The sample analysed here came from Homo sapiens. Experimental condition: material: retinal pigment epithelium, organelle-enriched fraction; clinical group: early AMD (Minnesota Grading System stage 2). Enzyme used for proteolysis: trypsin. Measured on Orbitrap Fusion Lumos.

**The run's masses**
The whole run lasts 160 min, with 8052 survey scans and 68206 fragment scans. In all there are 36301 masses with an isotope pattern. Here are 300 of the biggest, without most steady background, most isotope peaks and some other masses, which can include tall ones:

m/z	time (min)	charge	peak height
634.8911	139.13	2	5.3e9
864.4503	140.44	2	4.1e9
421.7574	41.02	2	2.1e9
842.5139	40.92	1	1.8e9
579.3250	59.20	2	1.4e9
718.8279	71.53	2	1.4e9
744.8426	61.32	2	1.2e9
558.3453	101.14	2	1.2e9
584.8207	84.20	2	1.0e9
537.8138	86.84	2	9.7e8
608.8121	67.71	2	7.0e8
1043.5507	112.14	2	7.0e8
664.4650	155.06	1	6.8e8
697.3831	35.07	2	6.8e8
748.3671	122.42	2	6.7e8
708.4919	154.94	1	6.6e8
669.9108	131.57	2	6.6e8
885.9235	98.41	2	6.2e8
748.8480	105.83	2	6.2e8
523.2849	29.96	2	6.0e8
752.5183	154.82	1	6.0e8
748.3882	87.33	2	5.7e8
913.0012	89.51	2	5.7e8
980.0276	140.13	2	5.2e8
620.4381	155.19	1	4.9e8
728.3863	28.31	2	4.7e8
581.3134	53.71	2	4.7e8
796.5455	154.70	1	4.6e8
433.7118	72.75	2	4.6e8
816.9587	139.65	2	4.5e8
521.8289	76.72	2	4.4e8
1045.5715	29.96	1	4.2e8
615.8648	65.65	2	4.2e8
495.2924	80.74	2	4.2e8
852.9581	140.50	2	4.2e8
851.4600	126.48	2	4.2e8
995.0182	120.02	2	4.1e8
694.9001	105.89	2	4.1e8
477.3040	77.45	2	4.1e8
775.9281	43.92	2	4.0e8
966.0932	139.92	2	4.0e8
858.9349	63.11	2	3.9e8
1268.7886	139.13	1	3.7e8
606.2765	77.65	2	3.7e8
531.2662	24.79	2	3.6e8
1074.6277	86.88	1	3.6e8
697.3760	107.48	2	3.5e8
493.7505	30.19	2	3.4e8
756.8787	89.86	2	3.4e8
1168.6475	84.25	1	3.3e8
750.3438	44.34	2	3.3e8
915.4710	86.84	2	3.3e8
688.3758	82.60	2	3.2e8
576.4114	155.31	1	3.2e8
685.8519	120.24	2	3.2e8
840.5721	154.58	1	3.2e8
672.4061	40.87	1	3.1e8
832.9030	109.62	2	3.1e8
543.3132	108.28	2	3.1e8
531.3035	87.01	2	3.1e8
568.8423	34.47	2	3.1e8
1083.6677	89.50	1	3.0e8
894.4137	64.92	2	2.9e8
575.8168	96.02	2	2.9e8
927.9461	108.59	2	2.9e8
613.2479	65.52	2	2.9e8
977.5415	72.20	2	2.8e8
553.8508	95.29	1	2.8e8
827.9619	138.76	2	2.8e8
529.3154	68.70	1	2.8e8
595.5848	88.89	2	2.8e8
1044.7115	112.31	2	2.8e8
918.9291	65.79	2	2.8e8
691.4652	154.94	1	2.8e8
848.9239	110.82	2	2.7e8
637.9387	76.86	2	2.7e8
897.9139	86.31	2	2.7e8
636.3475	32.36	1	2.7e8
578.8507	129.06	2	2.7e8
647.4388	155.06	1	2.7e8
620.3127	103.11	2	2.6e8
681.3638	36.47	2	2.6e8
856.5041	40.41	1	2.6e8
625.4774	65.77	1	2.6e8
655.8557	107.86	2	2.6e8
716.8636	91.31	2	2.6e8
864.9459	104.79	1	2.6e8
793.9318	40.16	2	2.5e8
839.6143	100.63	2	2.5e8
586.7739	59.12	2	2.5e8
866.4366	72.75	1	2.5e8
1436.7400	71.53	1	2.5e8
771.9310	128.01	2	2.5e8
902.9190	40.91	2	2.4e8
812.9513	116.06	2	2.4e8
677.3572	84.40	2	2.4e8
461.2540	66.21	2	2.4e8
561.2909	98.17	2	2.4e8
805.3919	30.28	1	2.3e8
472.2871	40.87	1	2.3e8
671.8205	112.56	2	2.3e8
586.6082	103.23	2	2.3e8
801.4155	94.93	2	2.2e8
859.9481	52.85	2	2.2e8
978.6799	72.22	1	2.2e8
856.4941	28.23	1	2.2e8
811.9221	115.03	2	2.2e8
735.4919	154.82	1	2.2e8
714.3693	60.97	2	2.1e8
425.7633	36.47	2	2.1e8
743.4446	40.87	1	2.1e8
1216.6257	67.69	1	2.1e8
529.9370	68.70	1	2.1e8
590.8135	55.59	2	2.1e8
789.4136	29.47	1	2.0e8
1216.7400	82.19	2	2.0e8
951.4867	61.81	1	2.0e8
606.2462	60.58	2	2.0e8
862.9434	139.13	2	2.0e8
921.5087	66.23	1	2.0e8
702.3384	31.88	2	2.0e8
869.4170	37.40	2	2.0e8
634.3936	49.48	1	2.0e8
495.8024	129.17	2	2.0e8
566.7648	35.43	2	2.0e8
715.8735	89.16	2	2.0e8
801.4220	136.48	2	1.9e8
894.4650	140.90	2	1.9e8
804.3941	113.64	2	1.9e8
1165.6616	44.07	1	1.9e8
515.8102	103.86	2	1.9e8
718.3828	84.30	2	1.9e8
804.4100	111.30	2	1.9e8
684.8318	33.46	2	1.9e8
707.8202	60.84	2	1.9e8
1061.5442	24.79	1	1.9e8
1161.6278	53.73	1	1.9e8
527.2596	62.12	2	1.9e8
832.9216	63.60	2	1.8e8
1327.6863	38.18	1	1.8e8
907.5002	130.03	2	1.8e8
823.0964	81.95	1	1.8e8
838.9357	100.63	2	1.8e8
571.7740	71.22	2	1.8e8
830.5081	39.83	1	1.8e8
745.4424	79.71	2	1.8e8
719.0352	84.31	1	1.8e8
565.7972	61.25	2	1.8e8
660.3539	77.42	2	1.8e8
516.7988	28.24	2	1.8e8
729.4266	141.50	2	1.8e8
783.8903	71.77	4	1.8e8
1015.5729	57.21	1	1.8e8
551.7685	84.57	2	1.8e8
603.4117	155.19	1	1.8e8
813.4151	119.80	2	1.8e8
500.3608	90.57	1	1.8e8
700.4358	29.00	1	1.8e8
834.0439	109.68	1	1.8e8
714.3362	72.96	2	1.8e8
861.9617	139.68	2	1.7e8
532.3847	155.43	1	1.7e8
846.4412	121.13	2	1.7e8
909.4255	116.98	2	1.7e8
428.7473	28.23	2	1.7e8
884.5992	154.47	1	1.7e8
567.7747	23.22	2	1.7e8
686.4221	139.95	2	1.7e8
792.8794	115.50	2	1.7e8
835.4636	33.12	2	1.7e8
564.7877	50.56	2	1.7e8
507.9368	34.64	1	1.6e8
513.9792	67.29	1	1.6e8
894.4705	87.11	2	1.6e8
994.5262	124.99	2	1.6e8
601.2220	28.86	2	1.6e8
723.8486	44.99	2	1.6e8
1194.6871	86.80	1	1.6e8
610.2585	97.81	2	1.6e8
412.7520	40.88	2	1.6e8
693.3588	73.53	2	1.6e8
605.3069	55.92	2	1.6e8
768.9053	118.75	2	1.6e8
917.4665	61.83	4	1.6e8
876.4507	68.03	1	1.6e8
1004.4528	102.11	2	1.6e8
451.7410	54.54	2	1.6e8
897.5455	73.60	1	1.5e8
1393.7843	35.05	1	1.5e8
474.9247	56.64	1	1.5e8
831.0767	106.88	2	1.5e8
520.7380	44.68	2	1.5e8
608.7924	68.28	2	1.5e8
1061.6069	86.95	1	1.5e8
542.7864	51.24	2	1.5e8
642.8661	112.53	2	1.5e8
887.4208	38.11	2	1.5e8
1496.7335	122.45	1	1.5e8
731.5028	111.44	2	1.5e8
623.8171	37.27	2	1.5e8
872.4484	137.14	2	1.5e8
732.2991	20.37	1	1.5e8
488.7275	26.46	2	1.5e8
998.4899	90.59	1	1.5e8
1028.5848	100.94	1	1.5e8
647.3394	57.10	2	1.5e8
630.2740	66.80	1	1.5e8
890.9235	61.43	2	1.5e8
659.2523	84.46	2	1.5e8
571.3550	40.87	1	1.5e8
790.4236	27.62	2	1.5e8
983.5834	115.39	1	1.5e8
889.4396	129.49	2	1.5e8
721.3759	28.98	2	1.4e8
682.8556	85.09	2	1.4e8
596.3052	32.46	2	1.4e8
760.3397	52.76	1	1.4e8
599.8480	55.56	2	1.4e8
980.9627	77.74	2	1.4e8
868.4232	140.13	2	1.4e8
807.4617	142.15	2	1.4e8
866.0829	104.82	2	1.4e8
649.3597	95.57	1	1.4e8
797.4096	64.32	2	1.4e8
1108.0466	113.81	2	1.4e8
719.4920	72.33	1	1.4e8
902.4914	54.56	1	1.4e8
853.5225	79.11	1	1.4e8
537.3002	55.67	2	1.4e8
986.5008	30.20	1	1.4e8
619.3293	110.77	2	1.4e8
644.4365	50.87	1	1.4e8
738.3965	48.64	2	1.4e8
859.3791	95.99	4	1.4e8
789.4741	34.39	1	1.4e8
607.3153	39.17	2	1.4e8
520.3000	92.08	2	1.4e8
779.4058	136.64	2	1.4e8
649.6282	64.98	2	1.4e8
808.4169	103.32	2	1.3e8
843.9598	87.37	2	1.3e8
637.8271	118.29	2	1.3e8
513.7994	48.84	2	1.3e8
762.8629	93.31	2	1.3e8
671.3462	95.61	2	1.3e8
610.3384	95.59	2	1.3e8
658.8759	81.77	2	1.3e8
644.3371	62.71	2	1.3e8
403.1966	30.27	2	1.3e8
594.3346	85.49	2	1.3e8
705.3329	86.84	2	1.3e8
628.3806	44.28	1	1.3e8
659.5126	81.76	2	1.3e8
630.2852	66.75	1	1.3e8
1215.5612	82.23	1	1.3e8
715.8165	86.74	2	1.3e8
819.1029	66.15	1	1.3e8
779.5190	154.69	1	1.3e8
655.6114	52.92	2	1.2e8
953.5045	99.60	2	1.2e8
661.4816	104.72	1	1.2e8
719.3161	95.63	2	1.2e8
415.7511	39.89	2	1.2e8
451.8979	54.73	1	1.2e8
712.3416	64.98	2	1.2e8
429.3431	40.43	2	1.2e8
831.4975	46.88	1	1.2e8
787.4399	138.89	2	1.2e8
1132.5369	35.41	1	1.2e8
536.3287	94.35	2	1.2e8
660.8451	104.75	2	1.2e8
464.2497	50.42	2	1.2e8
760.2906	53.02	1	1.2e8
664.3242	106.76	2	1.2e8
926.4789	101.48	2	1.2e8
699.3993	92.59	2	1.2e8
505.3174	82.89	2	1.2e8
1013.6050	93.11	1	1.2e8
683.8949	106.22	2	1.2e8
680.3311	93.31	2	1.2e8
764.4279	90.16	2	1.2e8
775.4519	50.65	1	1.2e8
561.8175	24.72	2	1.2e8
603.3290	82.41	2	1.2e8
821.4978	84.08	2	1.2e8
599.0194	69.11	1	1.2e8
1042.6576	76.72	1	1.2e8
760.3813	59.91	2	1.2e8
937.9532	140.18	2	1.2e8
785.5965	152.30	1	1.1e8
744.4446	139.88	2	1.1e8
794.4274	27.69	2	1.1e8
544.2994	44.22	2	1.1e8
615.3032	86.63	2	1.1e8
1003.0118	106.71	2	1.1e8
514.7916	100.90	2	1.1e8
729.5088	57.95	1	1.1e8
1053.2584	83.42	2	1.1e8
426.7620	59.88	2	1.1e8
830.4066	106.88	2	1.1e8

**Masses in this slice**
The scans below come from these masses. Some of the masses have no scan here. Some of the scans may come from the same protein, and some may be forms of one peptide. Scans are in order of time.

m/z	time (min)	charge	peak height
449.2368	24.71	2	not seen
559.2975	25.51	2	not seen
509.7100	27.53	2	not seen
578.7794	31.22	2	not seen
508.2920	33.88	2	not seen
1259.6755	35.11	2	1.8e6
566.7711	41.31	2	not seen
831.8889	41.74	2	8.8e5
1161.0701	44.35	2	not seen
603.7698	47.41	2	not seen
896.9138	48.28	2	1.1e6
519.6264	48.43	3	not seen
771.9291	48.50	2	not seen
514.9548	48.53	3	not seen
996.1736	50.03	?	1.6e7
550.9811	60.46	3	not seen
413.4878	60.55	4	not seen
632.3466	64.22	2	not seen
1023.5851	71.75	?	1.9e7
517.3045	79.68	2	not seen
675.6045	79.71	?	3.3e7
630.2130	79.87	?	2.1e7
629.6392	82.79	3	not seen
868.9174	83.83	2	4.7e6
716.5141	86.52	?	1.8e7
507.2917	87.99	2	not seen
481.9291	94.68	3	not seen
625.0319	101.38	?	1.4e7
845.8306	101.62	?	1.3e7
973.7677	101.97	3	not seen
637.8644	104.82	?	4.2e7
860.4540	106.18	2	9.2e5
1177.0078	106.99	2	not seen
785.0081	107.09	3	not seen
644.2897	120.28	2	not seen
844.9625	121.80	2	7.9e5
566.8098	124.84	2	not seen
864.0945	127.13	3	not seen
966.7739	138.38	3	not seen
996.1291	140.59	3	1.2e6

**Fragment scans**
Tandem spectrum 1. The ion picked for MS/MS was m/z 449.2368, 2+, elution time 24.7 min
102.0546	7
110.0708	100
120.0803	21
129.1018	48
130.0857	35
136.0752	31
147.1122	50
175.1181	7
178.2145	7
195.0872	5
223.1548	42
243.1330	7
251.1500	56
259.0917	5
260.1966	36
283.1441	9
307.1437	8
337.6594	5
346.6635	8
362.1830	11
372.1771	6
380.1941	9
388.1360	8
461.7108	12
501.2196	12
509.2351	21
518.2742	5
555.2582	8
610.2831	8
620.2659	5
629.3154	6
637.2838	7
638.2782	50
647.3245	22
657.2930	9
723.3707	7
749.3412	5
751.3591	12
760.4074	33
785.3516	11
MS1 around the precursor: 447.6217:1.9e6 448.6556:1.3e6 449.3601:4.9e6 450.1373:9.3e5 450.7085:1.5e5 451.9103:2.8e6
Fragment annotation: 147.11 y1 +K; 260.20 y2 +I; 647.32 y5 +EEE; 760.41 y6 +L; 251.15 b2 +HL; 380.19 b3 +E; 509.24 b4 +E; 638.28 b5 +E; 751.36 b6 +I; 129.10 y1-H2O; 130.09 y1-NH3; 629.32 y5-H2O; 362.18 b3-H2O; 620.27 b5-H2O; 223.15 a2; 610.28 a5; 723.37 a6; 243.13 LE internal; 259.09 EE internal; 372.18 LEE internal; 388.14 EEE internal; 501.22 LEEE internal; 102.05 immonium E; 110.07 immonium H
Likeliest peptide: HLEEEIK (high); or HLEEELK (very low)
The I/L forms fit the peaks equally well.

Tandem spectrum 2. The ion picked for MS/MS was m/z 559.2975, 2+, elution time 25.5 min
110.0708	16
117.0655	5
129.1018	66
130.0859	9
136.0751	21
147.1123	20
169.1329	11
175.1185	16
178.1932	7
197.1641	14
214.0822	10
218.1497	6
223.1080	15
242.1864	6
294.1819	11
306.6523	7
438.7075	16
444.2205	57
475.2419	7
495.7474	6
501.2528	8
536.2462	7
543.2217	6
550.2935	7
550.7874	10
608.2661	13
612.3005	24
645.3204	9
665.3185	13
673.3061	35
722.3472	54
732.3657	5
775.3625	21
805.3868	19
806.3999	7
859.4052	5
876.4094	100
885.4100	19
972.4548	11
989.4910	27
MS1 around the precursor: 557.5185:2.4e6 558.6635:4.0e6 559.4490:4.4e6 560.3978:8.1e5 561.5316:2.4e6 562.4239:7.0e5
Fragment annotation: 175.12 y1 +R; 475.24 y3 +NW; 612.30 y4 +H; 306.65 y4++; 775.36 y5 +Y; 876.41 y6 +T; 438.71 y6++; 989.49 y7 +I; 242.19 b2 +KI; 972.45 y7-NH3; 550.29 prec-H2O++; 550.79 prec-NH3++; 110.07 immonium H; 136.08 immonium Y
Likeliest peptide: KITYHNWR (very high)

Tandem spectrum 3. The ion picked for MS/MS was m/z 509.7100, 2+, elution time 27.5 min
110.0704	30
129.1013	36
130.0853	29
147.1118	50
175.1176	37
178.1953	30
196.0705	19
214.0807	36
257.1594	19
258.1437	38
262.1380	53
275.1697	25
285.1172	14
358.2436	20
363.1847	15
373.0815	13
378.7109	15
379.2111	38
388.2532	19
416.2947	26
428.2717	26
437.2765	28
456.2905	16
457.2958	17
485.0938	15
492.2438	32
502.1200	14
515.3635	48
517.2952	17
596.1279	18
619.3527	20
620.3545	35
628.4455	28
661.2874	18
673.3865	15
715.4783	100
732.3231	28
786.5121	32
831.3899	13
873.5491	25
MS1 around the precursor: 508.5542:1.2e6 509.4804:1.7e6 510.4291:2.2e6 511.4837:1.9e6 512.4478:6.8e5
Fragment annotation: 147.11 y1 +K; 275.17 y2 +Q; 388.25 y3 +I; 517.30 y4 +E; 373.08 b3 +C[+39.9949]DN; 502.12 b4 +E; 129.10 y1-H2O; 130.09 y1-NH3; 257.16 y2-H2O; 258.14 y2-NH3; 485.09 b4-NH3
Likeliest peptide: C[+39.9949]DNEEIQK (moderate)

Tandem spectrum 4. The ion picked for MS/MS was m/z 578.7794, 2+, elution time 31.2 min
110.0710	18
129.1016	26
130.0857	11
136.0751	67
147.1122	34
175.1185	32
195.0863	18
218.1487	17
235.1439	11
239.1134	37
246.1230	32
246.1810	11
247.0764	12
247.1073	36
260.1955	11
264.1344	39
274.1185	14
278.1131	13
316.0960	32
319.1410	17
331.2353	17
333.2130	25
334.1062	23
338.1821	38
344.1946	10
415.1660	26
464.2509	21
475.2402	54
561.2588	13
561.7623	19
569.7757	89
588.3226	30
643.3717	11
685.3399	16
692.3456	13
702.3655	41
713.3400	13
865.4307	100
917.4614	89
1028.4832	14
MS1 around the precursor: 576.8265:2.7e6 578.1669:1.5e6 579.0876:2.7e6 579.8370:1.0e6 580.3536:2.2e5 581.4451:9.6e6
Fragment annotation: 175.12 y1 +R; 338.18 y2 +Y; 475.24 y3 +H; 588.32 y4 +L; 702.37 y5 +N; 865.43 y6 +Y; 1028.48 y7 +Y; 685.34 y5-NH3; 274.12 b2-H2O; 264.13 a2; 569.78 prec-H2O++; 278.11 YN internal; 110.07 immonium H; 136.08 immonium Y
Likeliest peptide: QYYNLHYR (very high)

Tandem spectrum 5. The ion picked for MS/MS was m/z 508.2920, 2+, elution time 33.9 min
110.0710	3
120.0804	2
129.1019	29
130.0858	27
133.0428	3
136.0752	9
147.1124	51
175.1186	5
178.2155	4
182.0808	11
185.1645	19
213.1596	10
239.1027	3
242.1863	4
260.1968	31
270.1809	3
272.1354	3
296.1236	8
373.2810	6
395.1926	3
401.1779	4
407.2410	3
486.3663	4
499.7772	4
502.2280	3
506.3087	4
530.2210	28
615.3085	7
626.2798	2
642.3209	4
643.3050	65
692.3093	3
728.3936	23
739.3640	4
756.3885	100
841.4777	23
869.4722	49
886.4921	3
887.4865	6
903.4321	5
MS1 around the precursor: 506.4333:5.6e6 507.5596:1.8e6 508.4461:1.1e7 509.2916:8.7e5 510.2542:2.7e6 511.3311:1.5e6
Fragment annotation: 147.11 y1 +K; 260.20 y2 +L; 373.28 y3 +L; 486.37 y4 +I; 272.14 b2 +RD; 401.18 b3 +E; 530.22 b4 +E; 643.31 b5 +I; 756.39 b6 +L; 869.47 b7 +L; 129.10 y1-H2O; 130.09 y1-NH3; 242.19 y2-H2O; 626.28 b5-NH3; 739.36 b6-NH3; 502.23 a4; 615.31 a5; 728.39 a6; 841.48 a7; 499.78 prec-NH3++
Likeliest peptide: RDEEILLK (very high)

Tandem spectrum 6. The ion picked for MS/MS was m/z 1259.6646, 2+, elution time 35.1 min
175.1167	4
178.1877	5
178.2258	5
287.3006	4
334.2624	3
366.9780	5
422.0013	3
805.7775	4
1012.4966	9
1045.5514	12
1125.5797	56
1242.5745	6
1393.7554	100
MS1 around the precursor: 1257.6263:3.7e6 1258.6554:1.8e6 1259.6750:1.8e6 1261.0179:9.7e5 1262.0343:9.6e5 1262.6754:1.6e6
Fragment annotation: 175.12 y1 +R; 1125.58 y10; 1393.76 b13
Likeliest peptide: ASQPPLSDFPKKPPQPELGDLTR (low)

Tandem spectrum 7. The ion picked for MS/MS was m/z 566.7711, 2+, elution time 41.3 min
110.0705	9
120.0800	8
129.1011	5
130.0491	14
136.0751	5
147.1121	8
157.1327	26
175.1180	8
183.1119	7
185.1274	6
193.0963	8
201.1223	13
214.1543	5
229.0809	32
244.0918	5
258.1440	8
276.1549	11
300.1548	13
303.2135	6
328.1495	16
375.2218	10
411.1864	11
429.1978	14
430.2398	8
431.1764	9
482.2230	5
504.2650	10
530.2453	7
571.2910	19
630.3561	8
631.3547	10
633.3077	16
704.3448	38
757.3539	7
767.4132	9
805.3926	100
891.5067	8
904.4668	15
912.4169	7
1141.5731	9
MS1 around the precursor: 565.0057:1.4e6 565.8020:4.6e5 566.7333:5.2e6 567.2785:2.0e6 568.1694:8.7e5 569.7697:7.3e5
Fragment annotation: 147.11 y1 +K; 276.15 y2 +E; 375.22 y3 +V; 504.27 y4 +E; 633.31 y5 +E; 704.34 y6 +A; 805.39 y7 +T; 904.47 y8 +V; 229.08 b2 +[+42.0106]-GE; 328.15 b3 +V; 429.20 b4 +T; 129.10 y1-H2O; 258.14 y2-H2O; 411.19 b4-H2O; 482.22 b5-H2O; 300.15 a3; 183.11 VT-H2O internal; 201.12 VT internal; 431.18 TAEE internal
Likeliest peptide: [+42.0106]-GEVTAEEVEK (very high)

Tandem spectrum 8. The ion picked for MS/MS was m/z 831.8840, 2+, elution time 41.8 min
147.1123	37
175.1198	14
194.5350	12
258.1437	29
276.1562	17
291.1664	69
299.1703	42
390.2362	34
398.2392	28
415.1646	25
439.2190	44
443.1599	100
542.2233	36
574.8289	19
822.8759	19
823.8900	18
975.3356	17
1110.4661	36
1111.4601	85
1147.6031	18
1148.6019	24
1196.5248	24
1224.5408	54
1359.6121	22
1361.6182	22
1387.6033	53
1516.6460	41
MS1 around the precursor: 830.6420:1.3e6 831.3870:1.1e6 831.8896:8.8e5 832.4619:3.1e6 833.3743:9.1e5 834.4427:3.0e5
Fragment annotation: no ion series assigned
Likeliest peptide: not identified

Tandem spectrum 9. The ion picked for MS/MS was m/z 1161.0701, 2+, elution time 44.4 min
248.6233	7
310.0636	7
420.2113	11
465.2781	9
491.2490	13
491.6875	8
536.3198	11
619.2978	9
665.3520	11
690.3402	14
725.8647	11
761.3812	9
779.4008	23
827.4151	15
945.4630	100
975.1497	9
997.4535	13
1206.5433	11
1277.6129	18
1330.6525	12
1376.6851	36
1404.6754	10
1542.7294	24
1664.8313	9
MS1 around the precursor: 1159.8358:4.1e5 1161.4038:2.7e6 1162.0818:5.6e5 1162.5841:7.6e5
Fragment annotation: 420.21 y4; 491.25 y5 +A; 619.30 y7 +GA; 690.34 y8 +A; 761.38 y9 +A; 945.46 y11 +PS; 1330.65 y15; 1542.73 y17 +PD; 997.45 y21++; 465.28 b4; 536.32 b5 +A; 665.35 b6 +E; 779.40 b7 +N; 1277.61 b12; 1376.69 b13 +V
Likeliest peptide: LTIHAENPDSQAVPSAAGAASGEK (very high)

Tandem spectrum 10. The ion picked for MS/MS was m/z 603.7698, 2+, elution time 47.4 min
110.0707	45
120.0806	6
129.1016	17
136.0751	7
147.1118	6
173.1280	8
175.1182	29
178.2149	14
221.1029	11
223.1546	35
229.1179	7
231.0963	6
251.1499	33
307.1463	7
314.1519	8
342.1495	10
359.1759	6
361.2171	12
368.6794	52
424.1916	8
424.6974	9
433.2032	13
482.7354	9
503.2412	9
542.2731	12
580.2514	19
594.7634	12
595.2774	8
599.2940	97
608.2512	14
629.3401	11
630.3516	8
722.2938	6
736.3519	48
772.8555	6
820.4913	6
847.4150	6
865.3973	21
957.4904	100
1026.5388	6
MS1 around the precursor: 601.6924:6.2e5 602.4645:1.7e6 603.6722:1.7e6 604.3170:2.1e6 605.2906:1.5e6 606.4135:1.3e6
Fragment annotation: 175.12 y1 +R; 542.27 y4 +GFY; 599.29 y5 +G; 736.35 y6 +H; 368.68 y6++; 865.40 y7 +E; 433.20 y7++; 482.74 y8++ +V; 342.15 b3 +[-17.0265]-QMV; 608.25 b5 +EH; 722.29 b7 +GG; 424.19 y7-H2O++; 314.15 a3; 580.25 a5; 594.76 prec-H2O++; 229.12 VE internal; 110.07 immonium H; 120.08 immonium F; 136.08 immonium Y; 424.70 y7-H2O++ isotope
Likeliest peptide: [-17.0265]-QMVEHGGFYR (very high)

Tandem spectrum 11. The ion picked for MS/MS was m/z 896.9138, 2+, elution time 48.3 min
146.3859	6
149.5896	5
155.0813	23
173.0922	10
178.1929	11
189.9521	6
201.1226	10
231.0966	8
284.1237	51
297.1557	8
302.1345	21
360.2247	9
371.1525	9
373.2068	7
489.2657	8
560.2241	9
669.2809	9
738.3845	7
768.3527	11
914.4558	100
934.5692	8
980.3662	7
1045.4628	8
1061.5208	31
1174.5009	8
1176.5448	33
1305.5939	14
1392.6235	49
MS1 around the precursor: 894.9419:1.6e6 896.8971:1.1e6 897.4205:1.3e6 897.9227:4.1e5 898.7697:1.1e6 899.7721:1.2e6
Fragment annotation: 360.22 y3 +NVK; 489.27 y4 +E; 914.46 y8; 1061.52 y9 +F; 1176.54 y10 +D; 1305.59 y11 +E; 1392.62 y12 +S; 173.09 b2 +AT; 302.13 b3 +E; 155.08 b2-H2O; 284.12 b3-H2O; 231.10 TE internal; 297.16 PAQ internal; 669.28 PAQEEN internal
Likeliest peptide: ATEVSEDFPAQEENVK (very high)

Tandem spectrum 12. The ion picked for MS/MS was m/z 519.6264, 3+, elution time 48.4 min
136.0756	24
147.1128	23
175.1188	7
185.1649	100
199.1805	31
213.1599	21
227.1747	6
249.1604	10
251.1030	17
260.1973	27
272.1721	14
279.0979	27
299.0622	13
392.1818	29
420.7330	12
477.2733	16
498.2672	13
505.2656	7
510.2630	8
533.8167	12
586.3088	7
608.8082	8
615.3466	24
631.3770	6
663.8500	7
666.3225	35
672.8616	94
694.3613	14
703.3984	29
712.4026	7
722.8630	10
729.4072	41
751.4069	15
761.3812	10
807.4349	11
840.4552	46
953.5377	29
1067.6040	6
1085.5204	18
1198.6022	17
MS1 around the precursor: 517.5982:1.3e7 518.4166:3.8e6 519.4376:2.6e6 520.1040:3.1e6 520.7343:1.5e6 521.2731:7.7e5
Fragment annotation: 147.11 y1 +K; 260.20 y2 +I; 703.40 y6; 840.46 y7 +H; 420.73 y7++; 953.54 y8 +L; 477.27 y8++; 533.82 y9++ +I; 615.35 y10++ +Y; 672.86 y11++ +D; 729.41 y12++ +I; 213.16 b2 +VI; 663.85 y11-H2O++; 185.16 a2; 199.18 IL-CO internal; 227.17 IL internal; 251.10 DY-CO internal; 279.10 DY internal; 392.18 IDY internal; 505.27 IDYI internal; 136.08 immonium Y
Likeliest peptide: VIDYILHGKE[+14.0157]DIK (low); or VIDYILHGKED[+14.0157]IK (very low); or VIDYILHGK[+14.0157]EDIK (very low)
The peaks do not settle the modification site.

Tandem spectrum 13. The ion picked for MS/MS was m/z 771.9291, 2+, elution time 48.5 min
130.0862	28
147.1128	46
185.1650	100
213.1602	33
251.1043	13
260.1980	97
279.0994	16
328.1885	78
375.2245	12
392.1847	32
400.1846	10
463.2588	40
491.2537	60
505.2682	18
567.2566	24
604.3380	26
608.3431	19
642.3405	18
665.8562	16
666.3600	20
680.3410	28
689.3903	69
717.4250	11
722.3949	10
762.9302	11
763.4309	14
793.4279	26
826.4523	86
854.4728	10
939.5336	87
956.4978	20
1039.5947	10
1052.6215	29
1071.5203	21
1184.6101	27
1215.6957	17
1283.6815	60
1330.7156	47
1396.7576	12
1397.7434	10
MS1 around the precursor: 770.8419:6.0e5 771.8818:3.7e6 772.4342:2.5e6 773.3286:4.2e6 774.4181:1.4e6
Fragment annotation: 147.11 y1 +K; 260.20 y2 +I; 375.22 y3 +D; 689.39 y6 +GKE; 826.45 y7 +H; 939.53 y8 +L; 1052.62 y9 +I; 1215.70 y10 +Y; 608.34 y10++; 1330.72 y11 +D; 665.86 y11++; 722.39 y12++ +I; 213.16 b2 +VI; 328.19 b3 +D; 491.25 b4 +Y; 604.34 b5 +I; 717.43 b6 +L; 854.47 b7 +H; 1039.59 b9 +GK; 1283.68 b11 +ED; 642.34 b11++; 1396.76 b12 +I; 130.09 y1-NH3; 185.17 a2; 463.26 a4; 762.93 prec-H2O++; 763.43 prec-NH3++; 251.10 DY-CO internal; 279.10 DY internal; 392.18 IDY internal; 505.27 IDYI internal; 666.36 y11++ isotope
Likeliest peptide: VIDYILHGKEDIK (very high)

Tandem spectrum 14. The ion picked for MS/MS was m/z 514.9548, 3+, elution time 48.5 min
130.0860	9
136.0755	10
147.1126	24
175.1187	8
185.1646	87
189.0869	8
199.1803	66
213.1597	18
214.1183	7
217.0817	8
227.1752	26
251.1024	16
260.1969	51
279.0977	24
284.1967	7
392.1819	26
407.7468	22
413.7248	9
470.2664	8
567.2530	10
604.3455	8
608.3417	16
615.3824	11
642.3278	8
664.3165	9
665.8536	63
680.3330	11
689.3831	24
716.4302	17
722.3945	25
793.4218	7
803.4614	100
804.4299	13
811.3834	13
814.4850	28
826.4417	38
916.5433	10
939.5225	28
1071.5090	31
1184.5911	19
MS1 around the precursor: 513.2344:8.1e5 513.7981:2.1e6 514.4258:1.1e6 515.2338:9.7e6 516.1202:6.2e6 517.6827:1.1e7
Same neutral mass as scan 13, at another charge and at about the same time. Recurring here: that scan's y1, y2, y6, y7, y8, y10++, y11++ and y12++.
Fragment annotation: 147.11 y1 +K; 260.20 y2 +I; 689.38 y6; 826.44 y7 +H; 413.72 y7++; 939.52 y8 +L; 470.27 y8++; 608.34 y10++ +YI; 665.85 y11++ +D; 722.39 y12++ +I; 213.16 b2 +VI; 130.09 y1-NH3; 185.16 a2; 199.18 IL-CO internal; 227.18 IL internal; 251.10 DY-CO internal; 279.10 DY internal; 392.18 IDY internal; 136.08 immonium Y
Likeliest peptide: VIDYILHGKEDIK (very high)

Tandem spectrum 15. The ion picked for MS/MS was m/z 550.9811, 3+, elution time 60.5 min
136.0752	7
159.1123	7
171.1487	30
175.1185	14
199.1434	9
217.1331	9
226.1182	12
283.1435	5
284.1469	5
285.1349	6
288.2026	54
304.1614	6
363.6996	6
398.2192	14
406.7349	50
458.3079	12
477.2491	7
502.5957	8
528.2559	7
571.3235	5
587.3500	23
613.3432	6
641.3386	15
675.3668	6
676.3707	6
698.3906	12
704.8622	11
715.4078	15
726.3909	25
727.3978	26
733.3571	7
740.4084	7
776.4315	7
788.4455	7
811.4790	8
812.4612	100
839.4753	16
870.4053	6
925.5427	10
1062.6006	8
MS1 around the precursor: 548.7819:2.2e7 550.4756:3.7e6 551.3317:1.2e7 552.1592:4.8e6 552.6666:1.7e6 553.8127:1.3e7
Fragment annotation: 175.12 y1 +R; 458.31 y4 +ALV; 587.35 y5 +E; 715.41 y6 +Q; 812.46 y7 +P; 406.73 y7++; 925.54 y8 +I; 1062.60 y9 +H; 776.43 y13++; 199.14 b2 +VV; 726.39 b6; 363.70 b6++; 839.48 b7 +I; 398.22 y7-NH3++; 571.32 b5-H2O; 171.15 a2; 811.48 a7; 226.12 PQ internal; 285.13 FH internal; 528.26 DKFH internal
Likeliest peptide: VVDKFHIPQEALVR (very high)

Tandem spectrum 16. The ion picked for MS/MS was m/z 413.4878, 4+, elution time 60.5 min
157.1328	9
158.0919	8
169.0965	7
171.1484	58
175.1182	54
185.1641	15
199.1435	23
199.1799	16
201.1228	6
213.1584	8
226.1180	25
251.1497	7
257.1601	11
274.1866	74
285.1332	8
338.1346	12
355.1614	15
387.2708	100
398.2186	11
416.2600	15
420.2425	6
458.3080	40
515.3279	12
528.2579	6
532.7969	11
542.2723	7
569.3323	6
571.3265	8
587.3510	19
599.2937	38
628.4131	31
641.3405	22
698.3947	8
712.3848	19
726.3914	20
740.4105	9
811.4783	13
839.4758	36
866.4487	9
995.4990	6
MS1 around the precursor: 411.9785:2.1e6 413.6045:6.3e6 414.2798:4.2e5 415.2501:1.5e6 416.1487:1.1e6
The same neutral mass as scan 15, in a different charge state and at about the same time. The peaks in common include that scan's b2, b6, b7, y1, y4 and y5.
Fragment annotation: 175.12 y1 +R; 274.19 y2 +V; 387.27 y3 +L; 458.31 y4 +A; 587.35 y5 +E; 199.14 b2 +VV; 726.39 b6; 839.48 b7 +I; 420.24 b7++; 532.80 b9++ +PQ; 158.09 y1-NH3; 257.16 y2-NH3; 398.22 y7-NH3++; 571.33 b5-H2O; 171.15 a2; 698.39 a6; 811.48 a7; 185.16 LV-CO internal; 213.16 LV internal; 226.12 PQ internal; 251.15 HI internal; 285.13 FH internal; 355.16 PQE internal; 528.26 DKFH internal
Likeliest peptide: VVDKFHIPQEALVR (very high)

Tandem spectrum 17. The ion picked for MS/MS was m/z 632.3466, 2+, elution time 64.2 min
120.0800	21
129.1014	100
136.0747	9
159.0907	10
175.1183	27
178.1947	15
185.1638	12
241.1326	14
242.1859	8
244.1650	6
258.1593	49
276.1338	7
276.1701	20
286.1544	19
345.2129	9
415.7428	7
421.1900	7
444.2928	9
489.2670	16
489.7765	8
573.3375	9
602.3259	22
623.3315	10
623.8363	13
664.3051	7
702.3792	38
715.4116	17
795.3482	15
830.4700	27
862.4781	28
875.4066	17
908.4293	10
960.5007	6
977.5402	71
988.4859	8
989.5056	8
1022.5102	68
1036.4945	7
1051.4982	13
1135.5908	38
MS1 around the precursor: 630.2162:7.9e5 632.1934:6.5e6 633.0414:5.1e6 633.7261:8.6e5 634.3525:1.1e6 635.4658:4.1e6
Fragment annotation: 175.12 y1 +R; 602.33 y5; 715.41 y6 +L; 862.48 y7 +F; 1022.51 y8 +C[+57.0215]; 1135.59 y9 +L; 242.19 b2 +KL; 623.84 prec-NH3++; 421.19 LC[+57.0215]F internal; 120.08 immonium F
Likeliest peptide: KLC[+57.0215]FLLQADR (very high)
Another precursor seems to contribute: WVFKEEGVLR [z=2] - 286.15 b2; 444.29 y4; 573.34 y5; 702.38 y6; 830.47 y7; 977.54 y8

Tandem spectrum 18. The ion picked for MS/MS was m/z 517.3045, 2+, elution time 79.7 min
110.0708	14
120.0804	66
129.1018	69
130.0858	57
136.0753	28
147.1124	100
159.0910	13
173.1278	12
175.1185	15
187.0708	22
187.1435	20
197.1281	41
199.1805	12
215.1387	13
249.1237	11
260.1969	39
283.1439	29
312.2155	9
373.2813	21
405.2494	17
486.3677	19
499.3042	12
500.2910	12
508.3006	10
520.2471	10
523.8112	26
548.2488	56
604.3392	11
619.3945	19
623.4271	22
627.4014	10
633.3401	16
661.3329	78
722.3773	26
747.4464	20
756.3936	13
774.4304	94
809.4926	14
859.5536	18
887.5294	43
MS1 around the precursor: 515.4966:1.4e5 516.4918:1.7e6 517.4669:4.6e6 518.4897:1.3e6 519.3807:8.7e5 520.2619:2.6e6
Fragment annotation: 147.11 y1 +K; 260.20 y2 +L; 373.28 y3 +L; 486.37 y4 +L; 623.43 y5 +H; 312.22 y5++; 809.49 y7 +GE; 405.25 y7++; 548.25 b5; 661.33 b6 +L; 129.10 y1-H2O; 130.09 y1-NH3; 197.13 a2; 633.34 a6; 508.30 prec-H2O++; 187.07 GE internal; 110.07 immonium H
Likeliest peptide: [-17.0265]-QIGEHLLLK (very high)

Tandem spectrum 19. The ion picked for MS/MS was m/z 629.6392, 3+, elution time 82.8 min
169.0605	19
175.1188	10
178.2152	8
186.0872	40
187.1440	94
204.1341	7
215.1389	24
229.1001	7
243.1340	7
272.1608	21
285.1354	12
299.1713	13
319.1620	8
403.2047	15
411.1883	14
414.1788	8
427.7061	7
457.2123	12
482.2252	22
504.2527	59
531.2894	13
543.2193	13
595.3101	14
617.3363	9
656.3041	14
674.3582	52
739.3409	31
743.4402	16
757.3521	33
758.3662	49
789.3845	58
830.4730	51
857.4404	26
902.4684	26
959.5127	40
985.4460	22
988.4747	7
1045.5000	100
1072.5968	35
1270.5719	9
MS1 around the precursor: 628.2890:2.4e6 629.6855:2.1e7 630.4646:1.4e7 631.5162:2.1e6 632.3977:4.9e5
Fragment annotation: 175.12 y1 +R; 403.20 y3 +NN; 504.25 y4 +T; 617.34 y5 +I; 674.36 y6 +G; 789.38 y7 +D; 902.47 y8 +L; 285.14 b2 +FH; 414.18 b3 +E; 543.22 b4 +E; 656.30 b5 +I; 757.35 b6 +T; 427.71 b7++ +P; 985.45 b8 +M; 1270.57 b11 +LDG; 739.34 b6-H2O; 457.21 PMLD internal
Likeliest peptide: FHEEITPMLDGITNNR (very high)
Another precursor seems to contribute: TLGMVYIYDGK [z=2] - 204.13 y2; 215.14 b2; 272.16 b3; 319.16 y3; 482.23 y4; 595.31 y5; 857.44 y7; 988.47 y8; 1045.50 y9

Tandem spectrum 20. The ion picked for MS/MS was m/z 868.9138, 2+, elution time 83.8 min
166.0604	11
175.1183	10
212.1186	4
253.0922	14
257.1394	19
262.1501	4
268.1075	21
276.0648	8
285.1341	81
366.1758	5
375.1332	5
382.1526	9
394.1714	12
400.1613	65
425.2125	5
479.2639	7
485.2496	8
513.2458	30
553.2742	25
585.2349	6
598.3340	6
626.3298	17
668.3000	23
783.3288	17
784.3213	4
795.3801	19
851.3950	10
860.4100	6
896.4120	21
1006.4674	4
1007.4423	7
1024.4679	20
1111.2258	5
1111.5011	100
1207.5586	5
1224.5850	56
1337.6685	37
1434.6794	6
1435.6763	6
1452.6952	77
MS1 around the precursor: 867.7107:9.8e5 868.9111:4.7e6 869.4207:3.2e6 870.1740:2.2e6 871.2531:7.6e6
Fragment annotation: 175.12 y1 +R; 262.15 y2 +S; 425.21 y3 +Y; 553.27 y4 +Q; 668.30 y5 +D; 783.33 y6 +D; 896.41 y7 +L; 1024.47 y8 +Q; 1111.50 y9 +S; 1224.59 y10 +L; 1337.67 y11 +L; 1452.70 y12 +D; 795.38 y13++ +H; 285.13 b2 +FH; 400.16 b3 +D; 513.25 b4 +L; 626.33 b5 +L; 1006.47 y8-H2O; 1007.44 y8-NH3; 1207.56 y10-NH3; 1434.68 y12-H2O; 1435.68 y12-NH3; 382.15 b3-H2O; 257.14 a2; 485.25 a4; 598.33 a5; 860.41 prec-NH3++; 253.09 HD internal; 366.18 HDL internal; 479.26 HDLL internal
Likeliest peptide: FHDLLSQLDDQYSR (very high)

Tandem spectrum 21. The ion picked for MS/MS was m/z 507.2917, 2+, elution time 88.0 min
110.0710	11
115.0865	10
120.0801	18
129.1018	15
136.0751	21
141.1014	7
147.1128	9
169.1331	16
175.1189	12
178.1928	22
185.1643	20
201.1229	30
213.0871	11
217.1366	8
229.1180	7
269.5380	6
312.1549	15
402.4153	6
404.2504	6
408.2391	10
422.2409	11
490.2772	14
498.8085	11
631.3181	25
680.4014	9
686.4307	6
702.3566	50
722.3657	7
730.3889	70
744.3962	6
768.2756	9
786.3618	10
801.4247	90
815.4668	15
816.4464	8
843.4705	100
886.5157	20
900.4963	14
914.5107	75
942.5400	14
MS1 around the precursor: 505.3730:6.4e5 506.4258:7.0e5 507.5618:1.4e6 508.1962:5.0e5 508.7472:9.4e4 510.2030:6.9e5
Fragment annotation: no ion series assigned
Likeliest peptide: no reliable match

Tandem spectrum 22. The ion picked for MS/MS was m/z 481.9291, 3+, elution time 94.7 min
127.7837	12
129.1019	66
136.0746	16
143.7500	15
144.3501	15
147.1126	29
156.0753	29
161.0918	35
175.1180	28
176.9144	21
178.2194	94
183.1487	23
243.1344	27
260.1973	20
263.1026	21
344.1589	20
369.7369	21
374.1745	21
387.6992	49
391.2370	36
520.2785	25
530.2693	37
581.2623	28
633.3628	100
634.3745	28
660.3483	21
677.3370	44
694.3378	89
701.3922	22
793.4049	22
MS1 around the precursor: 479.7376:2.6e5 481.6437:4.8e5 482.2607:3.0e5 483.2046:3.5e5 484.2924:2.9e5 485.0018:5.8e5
Fragment annotation: no ion series assigned
Likeliest peptide: unassigned

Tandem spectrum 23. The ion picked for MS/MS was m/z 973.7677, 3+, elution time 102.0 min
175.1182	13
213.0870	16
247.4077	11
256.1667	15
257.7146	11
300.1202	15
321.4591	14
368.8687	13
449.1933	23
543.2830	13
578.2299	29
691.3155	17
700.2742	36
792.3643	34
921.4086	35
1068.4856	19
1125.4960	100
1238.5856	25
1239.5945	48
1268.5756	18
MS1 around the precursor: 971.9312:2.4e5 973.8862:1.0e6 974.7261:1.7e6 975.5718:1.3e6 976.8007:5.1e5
Fragment annotation: 175.12 y1 +R; 449.19 y3 +NC[+57.0215]; 578.23 y4 +E; 691.32 y5 +L; 792.36 y6 +T; 921.41 y7 +E; 1068.49 y8 +F; 1125.50 y9 +G; 1238.59 y10 +L; 700.27 b6; 1268.58 b11; 213.09 PD internal; 300.12 PDS internal
Likeliest peptide: TPEENEPTQLEGGPDSLGFETLENC[+57.0215]R (high)

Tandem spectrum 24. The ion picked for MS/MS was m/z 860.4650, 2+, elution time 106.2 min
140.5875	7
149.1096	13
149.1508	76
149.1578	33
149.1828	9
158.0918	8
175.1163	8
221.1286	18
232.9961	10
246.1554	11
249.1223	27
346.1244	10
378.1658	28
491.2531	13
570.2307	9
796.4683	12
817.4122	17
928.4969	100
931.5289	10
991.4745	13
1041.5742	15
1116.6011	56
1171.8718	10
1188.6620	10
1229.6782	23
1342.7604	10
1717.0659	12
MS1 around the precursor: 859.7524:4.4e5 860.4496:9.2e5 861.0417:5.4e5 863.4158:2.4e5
Fragment annotation: 175.12 y1 +R; 817.41 y7; 1116.60 y10 +SVI; 1229.68 y11 +I; 1342.76 y12 +L; 249.12 b2 +TF; 378.17 b3 +E; 491.25 b4 +L; 158.09 y1-NH3; 221.13 a2
Likeliest peptide: TFELISVIKEEAANR (high)

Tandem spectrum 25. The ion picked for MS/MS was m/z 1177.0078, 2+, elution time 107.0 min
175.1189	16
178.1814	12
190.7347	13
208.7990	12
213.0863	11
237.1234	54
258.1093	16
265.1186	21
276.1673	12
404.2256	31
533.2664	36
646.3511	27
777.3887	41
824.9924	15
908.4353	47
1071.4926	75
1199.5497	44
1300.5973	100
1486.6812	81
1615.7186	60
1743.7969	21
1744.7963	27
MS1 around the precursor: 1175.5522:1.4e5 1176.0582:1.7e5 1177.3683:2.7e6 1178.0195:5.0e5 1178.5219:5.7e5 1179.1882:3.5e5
Fragment annotation: 175.12 y1 +R; 276.17 y2 +T; 404.23 y3 +Q; 533.27 y4 +E; 646.35 y5 +L; 777.39 y6 +M; 908.44 y7 +M; 1071.49 y8 +Y; 1199.55 y9 +Q; 1300.60 y10 +T; 1486.68 y11 +W; 1615.72 y12 +E; 1743.80 y13 +Q; 265.12 b2 +TY; 237.12 a2; 258.11 EQ internal; 1744.80 y13 isotope
Likeliest peptide: TYESEQEWTQYMMLEQTR (very high)

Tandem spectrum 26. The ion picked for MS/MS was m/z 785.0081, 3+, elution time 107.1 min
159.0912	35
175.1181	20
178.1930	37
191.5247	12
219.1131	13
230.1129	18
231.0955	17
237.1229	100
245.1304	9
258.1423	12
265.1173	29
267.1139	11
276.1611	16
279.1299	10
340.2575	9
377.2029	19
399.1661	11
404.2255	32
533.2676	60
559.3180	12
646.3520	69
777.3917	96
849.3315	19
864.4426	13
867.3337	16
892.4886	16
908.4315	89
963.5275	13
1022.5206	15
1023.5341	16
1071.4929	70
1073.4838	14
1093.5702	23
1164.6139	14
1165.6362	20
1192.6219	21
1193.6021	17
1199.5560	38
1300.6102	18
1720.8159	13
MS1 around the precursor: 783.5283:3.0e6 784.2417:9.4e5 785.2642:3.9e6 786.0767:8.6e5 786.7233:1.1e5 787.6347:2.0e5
The same neutral mass as scan 25, at another charge and at about the same time. Shared peaks include that scan's y3, y4, y5, y6, y7, y8, y9 and y10.
Fragment annotation: 175.12 y1 +R; 404.23 y3 +QT; 533.27 y4 +E; 646.35 y5 +L; 777.39 y6 +M; 908.43 y7 +M; 1071.49 y8 +Y; 1199.56 y9 +Q; 1300.61 y10 +T; 265.12 b2 +TY; 867.33 b7; 849.33 b7-H2O; 237.12 a2; 230.11 TQ internal; 245.13 ML internal; 159.09 immonium W
Likeliest peptide: TYESEQEWTQYMMLEQTR (very high)

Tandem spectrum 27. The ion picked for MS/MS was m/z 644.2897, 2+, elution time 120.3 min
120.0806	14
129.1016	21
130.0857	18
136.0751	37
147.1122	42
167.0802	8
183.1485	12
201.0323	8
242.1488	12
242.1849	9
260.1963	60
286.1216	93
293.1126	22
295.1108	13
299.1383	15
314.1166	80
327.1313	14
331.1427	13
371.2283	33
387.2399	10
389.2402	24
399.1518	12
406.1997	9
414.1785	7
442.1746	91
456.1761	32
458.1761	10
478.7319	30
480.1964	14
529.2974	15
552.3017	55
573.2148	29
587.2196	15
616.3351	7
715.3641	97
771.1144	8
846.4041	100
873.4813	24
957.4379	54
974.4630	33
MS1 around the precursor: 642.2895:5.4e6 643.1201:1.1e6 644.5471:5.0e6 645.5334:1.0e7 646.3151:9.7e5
Fragment annotation: 147.11 y1 +K; 260.20 y2 +L; 389.24 y3 +E; 552.30 y4 +Y; 715.36 y5 +Y; 846.40 y6 +M; 974.46 y7 +Q; 201.03 b2 +C[+39.9949]G; 314.12 b3 +I; 442.17 b4 +Q; 573.21 b5 +M; 129.10 y1-H2O; 130.09 y1-NH3; 242.18 y2-H2O; 371.23 y3-H2O; 957.44 y7-NH3; 478.73 y7-H2O++; 286.12 a3; 414.18 a4; 242.15 IQ internal; 293.11 YE internal; 295.11 MY internal; 299.14 YY-CO internal; 327.13 YY internal; 406.20 YEL internal; 456.18 YYE internal; 458.18 MYY internal; 587.22 MYYE internal; 136.08 immonium Y
Likeliest peptide: C[+39.9949]GIQMYYELK (moderate)

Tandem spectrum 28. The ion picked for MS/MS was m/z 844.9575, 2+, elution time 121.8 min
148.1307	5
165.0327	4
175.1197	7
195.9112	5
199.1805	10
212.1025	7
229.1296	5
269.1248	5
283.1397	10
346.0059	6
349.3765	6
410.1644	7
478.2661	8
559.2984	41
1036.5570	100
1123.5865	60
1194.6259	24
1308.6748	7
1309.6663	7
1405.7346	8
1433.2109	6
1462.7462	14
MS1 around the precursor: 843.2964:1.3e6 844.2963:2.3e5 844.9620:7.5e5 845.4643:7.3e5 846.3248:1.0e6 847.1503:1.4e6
Fragment annotation: 175.12 y1 +R; 559.30 y4 +PWT; 1036.56 y9; 1123.59 y10 +S; 1194.63 y11 +A; 1308.67 y12 +N; 1405.73 y13 +P; 1462.75 y14 +G; 478.27 b5-NH3; 199.18 a2; 212.10 PN internal; 269.12 GPN internal; 283.14 PNA internal
Likeliest peptide: LLGPNASPD[-18.0106]GLIPWTR (high)

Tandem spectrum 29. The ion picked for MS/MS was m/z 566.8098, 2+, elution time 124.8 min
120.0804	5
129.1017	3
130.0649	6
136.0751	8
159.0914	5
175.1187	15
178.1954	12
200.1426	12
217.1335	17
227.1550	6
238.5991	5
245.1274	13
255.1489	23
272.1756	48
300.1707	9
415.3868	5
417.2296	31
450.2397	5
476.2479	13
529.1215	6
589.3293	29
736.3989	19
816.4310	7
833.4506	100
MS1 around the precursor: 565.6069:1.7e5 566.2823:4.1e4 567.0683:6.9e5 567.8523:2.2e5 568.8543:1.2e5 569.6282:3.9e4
Fragment annotation: 175.12 y1 +R; 476.25 y4 +SVD; 589.33 y5 +L; 736.40 y6 +F; 833.45 y7 +P; 417.23 y7++; 300.17 b2 +WL; 816.43 y7-NH3; 272.18 a2; 217.13 PF-CO internal; 245.13 PF internal; 120.08 immonium F; 159.09 immonium W
Likeliest peptide: WLPFLSVDR (very high)

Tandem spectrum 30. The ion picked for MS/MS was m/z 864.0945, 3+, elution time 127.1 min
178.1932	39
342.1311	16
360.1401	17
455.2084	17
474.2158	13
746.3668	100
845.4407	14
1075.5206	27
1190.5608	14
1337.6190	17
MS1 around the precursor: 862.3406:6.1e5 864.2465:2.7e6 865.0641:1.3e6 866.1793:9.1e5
Fragment annotation: 746.37 y7; 845.44 y8 +V; 1075.52 y10 +TE; 1190.56 y11 +D; 1337.62 y12 +F; 360.14 b3 +ETE; 342.13 b3-H2O; 455.21 b4-H2O
Likeliest peptide: ETELVVVDTPGIFDTEVPNAETSK (high)

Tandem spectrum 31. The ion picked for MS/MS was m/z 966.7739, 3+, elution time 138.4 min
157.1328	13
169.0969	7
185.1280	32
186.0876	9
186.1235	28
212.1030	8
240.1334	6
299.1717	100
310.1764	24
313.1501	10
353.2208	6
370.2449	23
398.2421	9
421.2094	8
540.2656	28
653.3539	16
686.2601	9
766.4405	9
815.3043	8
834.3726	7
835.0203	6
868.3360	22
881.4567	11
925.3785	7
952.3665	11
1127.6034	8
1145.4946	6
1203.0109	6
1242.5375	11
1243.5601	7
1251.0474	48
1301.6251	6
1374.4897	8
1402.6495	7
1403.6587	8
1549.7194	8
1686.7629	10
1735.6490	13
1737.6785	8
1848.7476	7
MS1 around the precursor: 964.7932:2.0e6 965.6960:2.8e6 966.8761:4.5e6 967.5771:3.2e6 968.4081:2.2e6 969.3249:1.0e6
Fragment annotation: 310.18 y2 +YK; 540.27 y4 +TE; 653.35 y5 +L; 766.44 y6 +I; 881.46 y7 +D; 1127.60 y9 +FV; 1402.65 y11 +C[+57.0215]D; 1549.72 y12 +F; 1686.76 y13 +H; 1145.49 y18++; 1251.05 y20++ +PN; 185.13 b2 +IA; 299.17 b3 +N; 398.24 b4 +V; 421.21 y3-H2O; 1242.54 y20-NH3++; 157.13 a2; 370.24 a4; 186.09 AN internal; 212.10 PN internal; 313.15 PNT internal; 686.26 PNTEED internal; 1403.66 y11 isotope
Likeliest peptide: IANVPNTEEDEHFC[+57.0215]DFVDILTEYK (very high)

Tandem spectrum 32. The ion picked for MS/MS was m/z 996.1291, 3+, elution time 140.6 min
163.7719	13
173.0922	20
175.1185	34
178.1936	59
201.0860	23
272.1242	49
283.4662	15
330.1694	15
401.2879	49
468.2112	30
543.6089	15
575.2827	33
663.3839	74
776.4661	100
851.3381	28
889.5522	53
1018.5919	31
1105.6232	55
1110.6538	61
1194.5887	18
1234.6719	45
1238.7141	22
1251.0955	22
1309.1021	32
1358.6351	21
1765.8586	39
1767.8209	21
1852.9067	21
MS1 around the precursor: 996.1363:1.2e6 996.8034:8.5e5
Fragment annotation: 175.12 y1 +R; 401.29 y3 +LL; 663.38 y5 +FD; 776.47 y6 +I; 889.55 y7 +I; 1018.59 y8 +E; 1105.62 y9 +S; 1234.67 y10 +E; 1765.86 y15; 1852.91 y16 +S; 1251.10 y21++; 201.09 b2 +EA; 272.12 b3 +A; 468.21 b5-H2O; 173.09 a2
Likeliest peptide: EAAVDFSNYHSPSSMEESEIIFDLLR (very high)

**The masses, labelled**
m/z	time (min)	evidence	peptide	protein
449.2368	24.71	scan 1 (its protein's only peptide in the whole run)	HLEEEIK	TRIP11 (or a close relative) (rests on one peptide)
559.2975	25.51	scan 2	KITYHNWR	PDE6A
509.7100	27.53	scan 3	C[+39.9949]DNEEIQK (uncertain)	PDE6A, if the peptide is right
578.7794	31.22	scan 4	QYYNLHYR	PDE6A
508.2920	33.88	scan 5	RDEEILLK	PDE6A
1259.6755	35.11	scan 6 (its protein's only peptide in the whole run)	ASQPPLSDFPKKPPQPELGDLTR (uncertain)	PRAM1, if the peptide is right (rests on one peptide)
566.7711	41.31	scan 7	[+42.0106]-GEVTAEEVEK	PDE6A
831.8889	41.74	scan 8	unassigned	-
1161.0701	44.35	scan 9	LTIHAENPDSQAVPSAAGAASGEK	MPDZ
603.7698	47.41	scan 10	[-17.0265]-QMVEHGGFYR	DYNC1H1
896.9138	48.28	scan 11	ATEVSEDFPAQEENVK	DPY19L3
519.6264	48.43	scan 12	VIDYILHGKE[+14.0157]DIK (site uncertain)	PDE6A
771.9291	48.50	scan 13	VIDYILHGKEDIK	PDE6A
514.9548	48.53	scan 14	VIDYILHGKEDIK	PDE6A
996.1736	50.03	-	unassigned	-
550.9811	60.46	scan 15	VVDKFHIPQEALVR	PDE6A
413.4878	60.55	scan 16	VVDKFHIPQEALVR	PDE6A
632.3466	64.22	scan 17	KLC[+57.0215]FLLQADR	PDE6A
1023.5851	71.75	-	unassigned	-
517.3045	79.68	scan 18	[-17.0265]-QIGEHLLLK	SLC25A46
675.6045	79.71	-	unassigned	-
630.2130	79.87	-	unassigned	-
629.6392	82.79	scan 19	FHEEITPMLDGITNNR	PDE6A
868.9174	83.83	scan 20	FHDLLSQLDDQYSR	STAT1
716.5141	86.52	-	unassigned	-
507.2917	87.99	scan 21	unassigned	-
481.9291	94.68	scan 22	unassigned	-
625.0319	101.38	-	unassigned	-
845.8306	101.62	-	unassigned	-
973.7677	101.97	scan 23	TPEENEPTQLEGGPDSLGFETLENC[+57.0215]R	GNPTG
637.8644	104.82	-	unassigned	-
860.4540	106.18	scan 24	TFELISVIKEEAANR	PTPRZ1
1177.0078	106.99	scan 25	TYESEQEWTQYMMLEQTR	PDE6A
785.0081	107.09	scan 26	TYESEQEWTQYMMLEQTR	PDE6A
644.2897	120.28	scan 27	C[+39.9949]GIQMYYELK (uncertain)	PDE6A, if the peptide is right
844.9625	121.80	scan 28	LLGPNASPD[-18.0106]GLIPWTR	STAT1
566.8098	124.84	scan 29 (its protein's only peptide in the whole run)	WLPFLSVDR	CCR1 (rests on one peptide)
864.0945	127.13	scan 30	ETELVVVDTPGIFDTEVPNAETSK	GIMAP4
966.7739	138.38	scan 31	IANVPNTEEDEHFC[+57.0215]DFVDILTEYK	PDE6A
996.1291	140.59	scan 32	EAAVDFSNYHSPSSMEESEIIFDLLR	PDE6A

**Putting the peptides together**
- Scans 2, 4, 5, 7, 12, 13, 14, 15, 16, 17, 19, 25, 26, 31 and 32: 11 peptides of Rod cGMP-specific 3',5'-cyclic phosphodiesterase subunit alpha (PDE6A, P16499). These scans cover residues 2-11, 22-29, 41-66, 84-93, 150-173, 206-213, 318-330, 531-544, 555-562, 690-707 and 791-806 of its 860 residues. Scans 3 and 27 may belong here too.
- Scans 20 and 28: 2 peptides of Signal transducer and activator of transcription 1-alpha/beta (STAT1, P42224). These scans cover residues 57-70 and 526-541 of its 750 residues.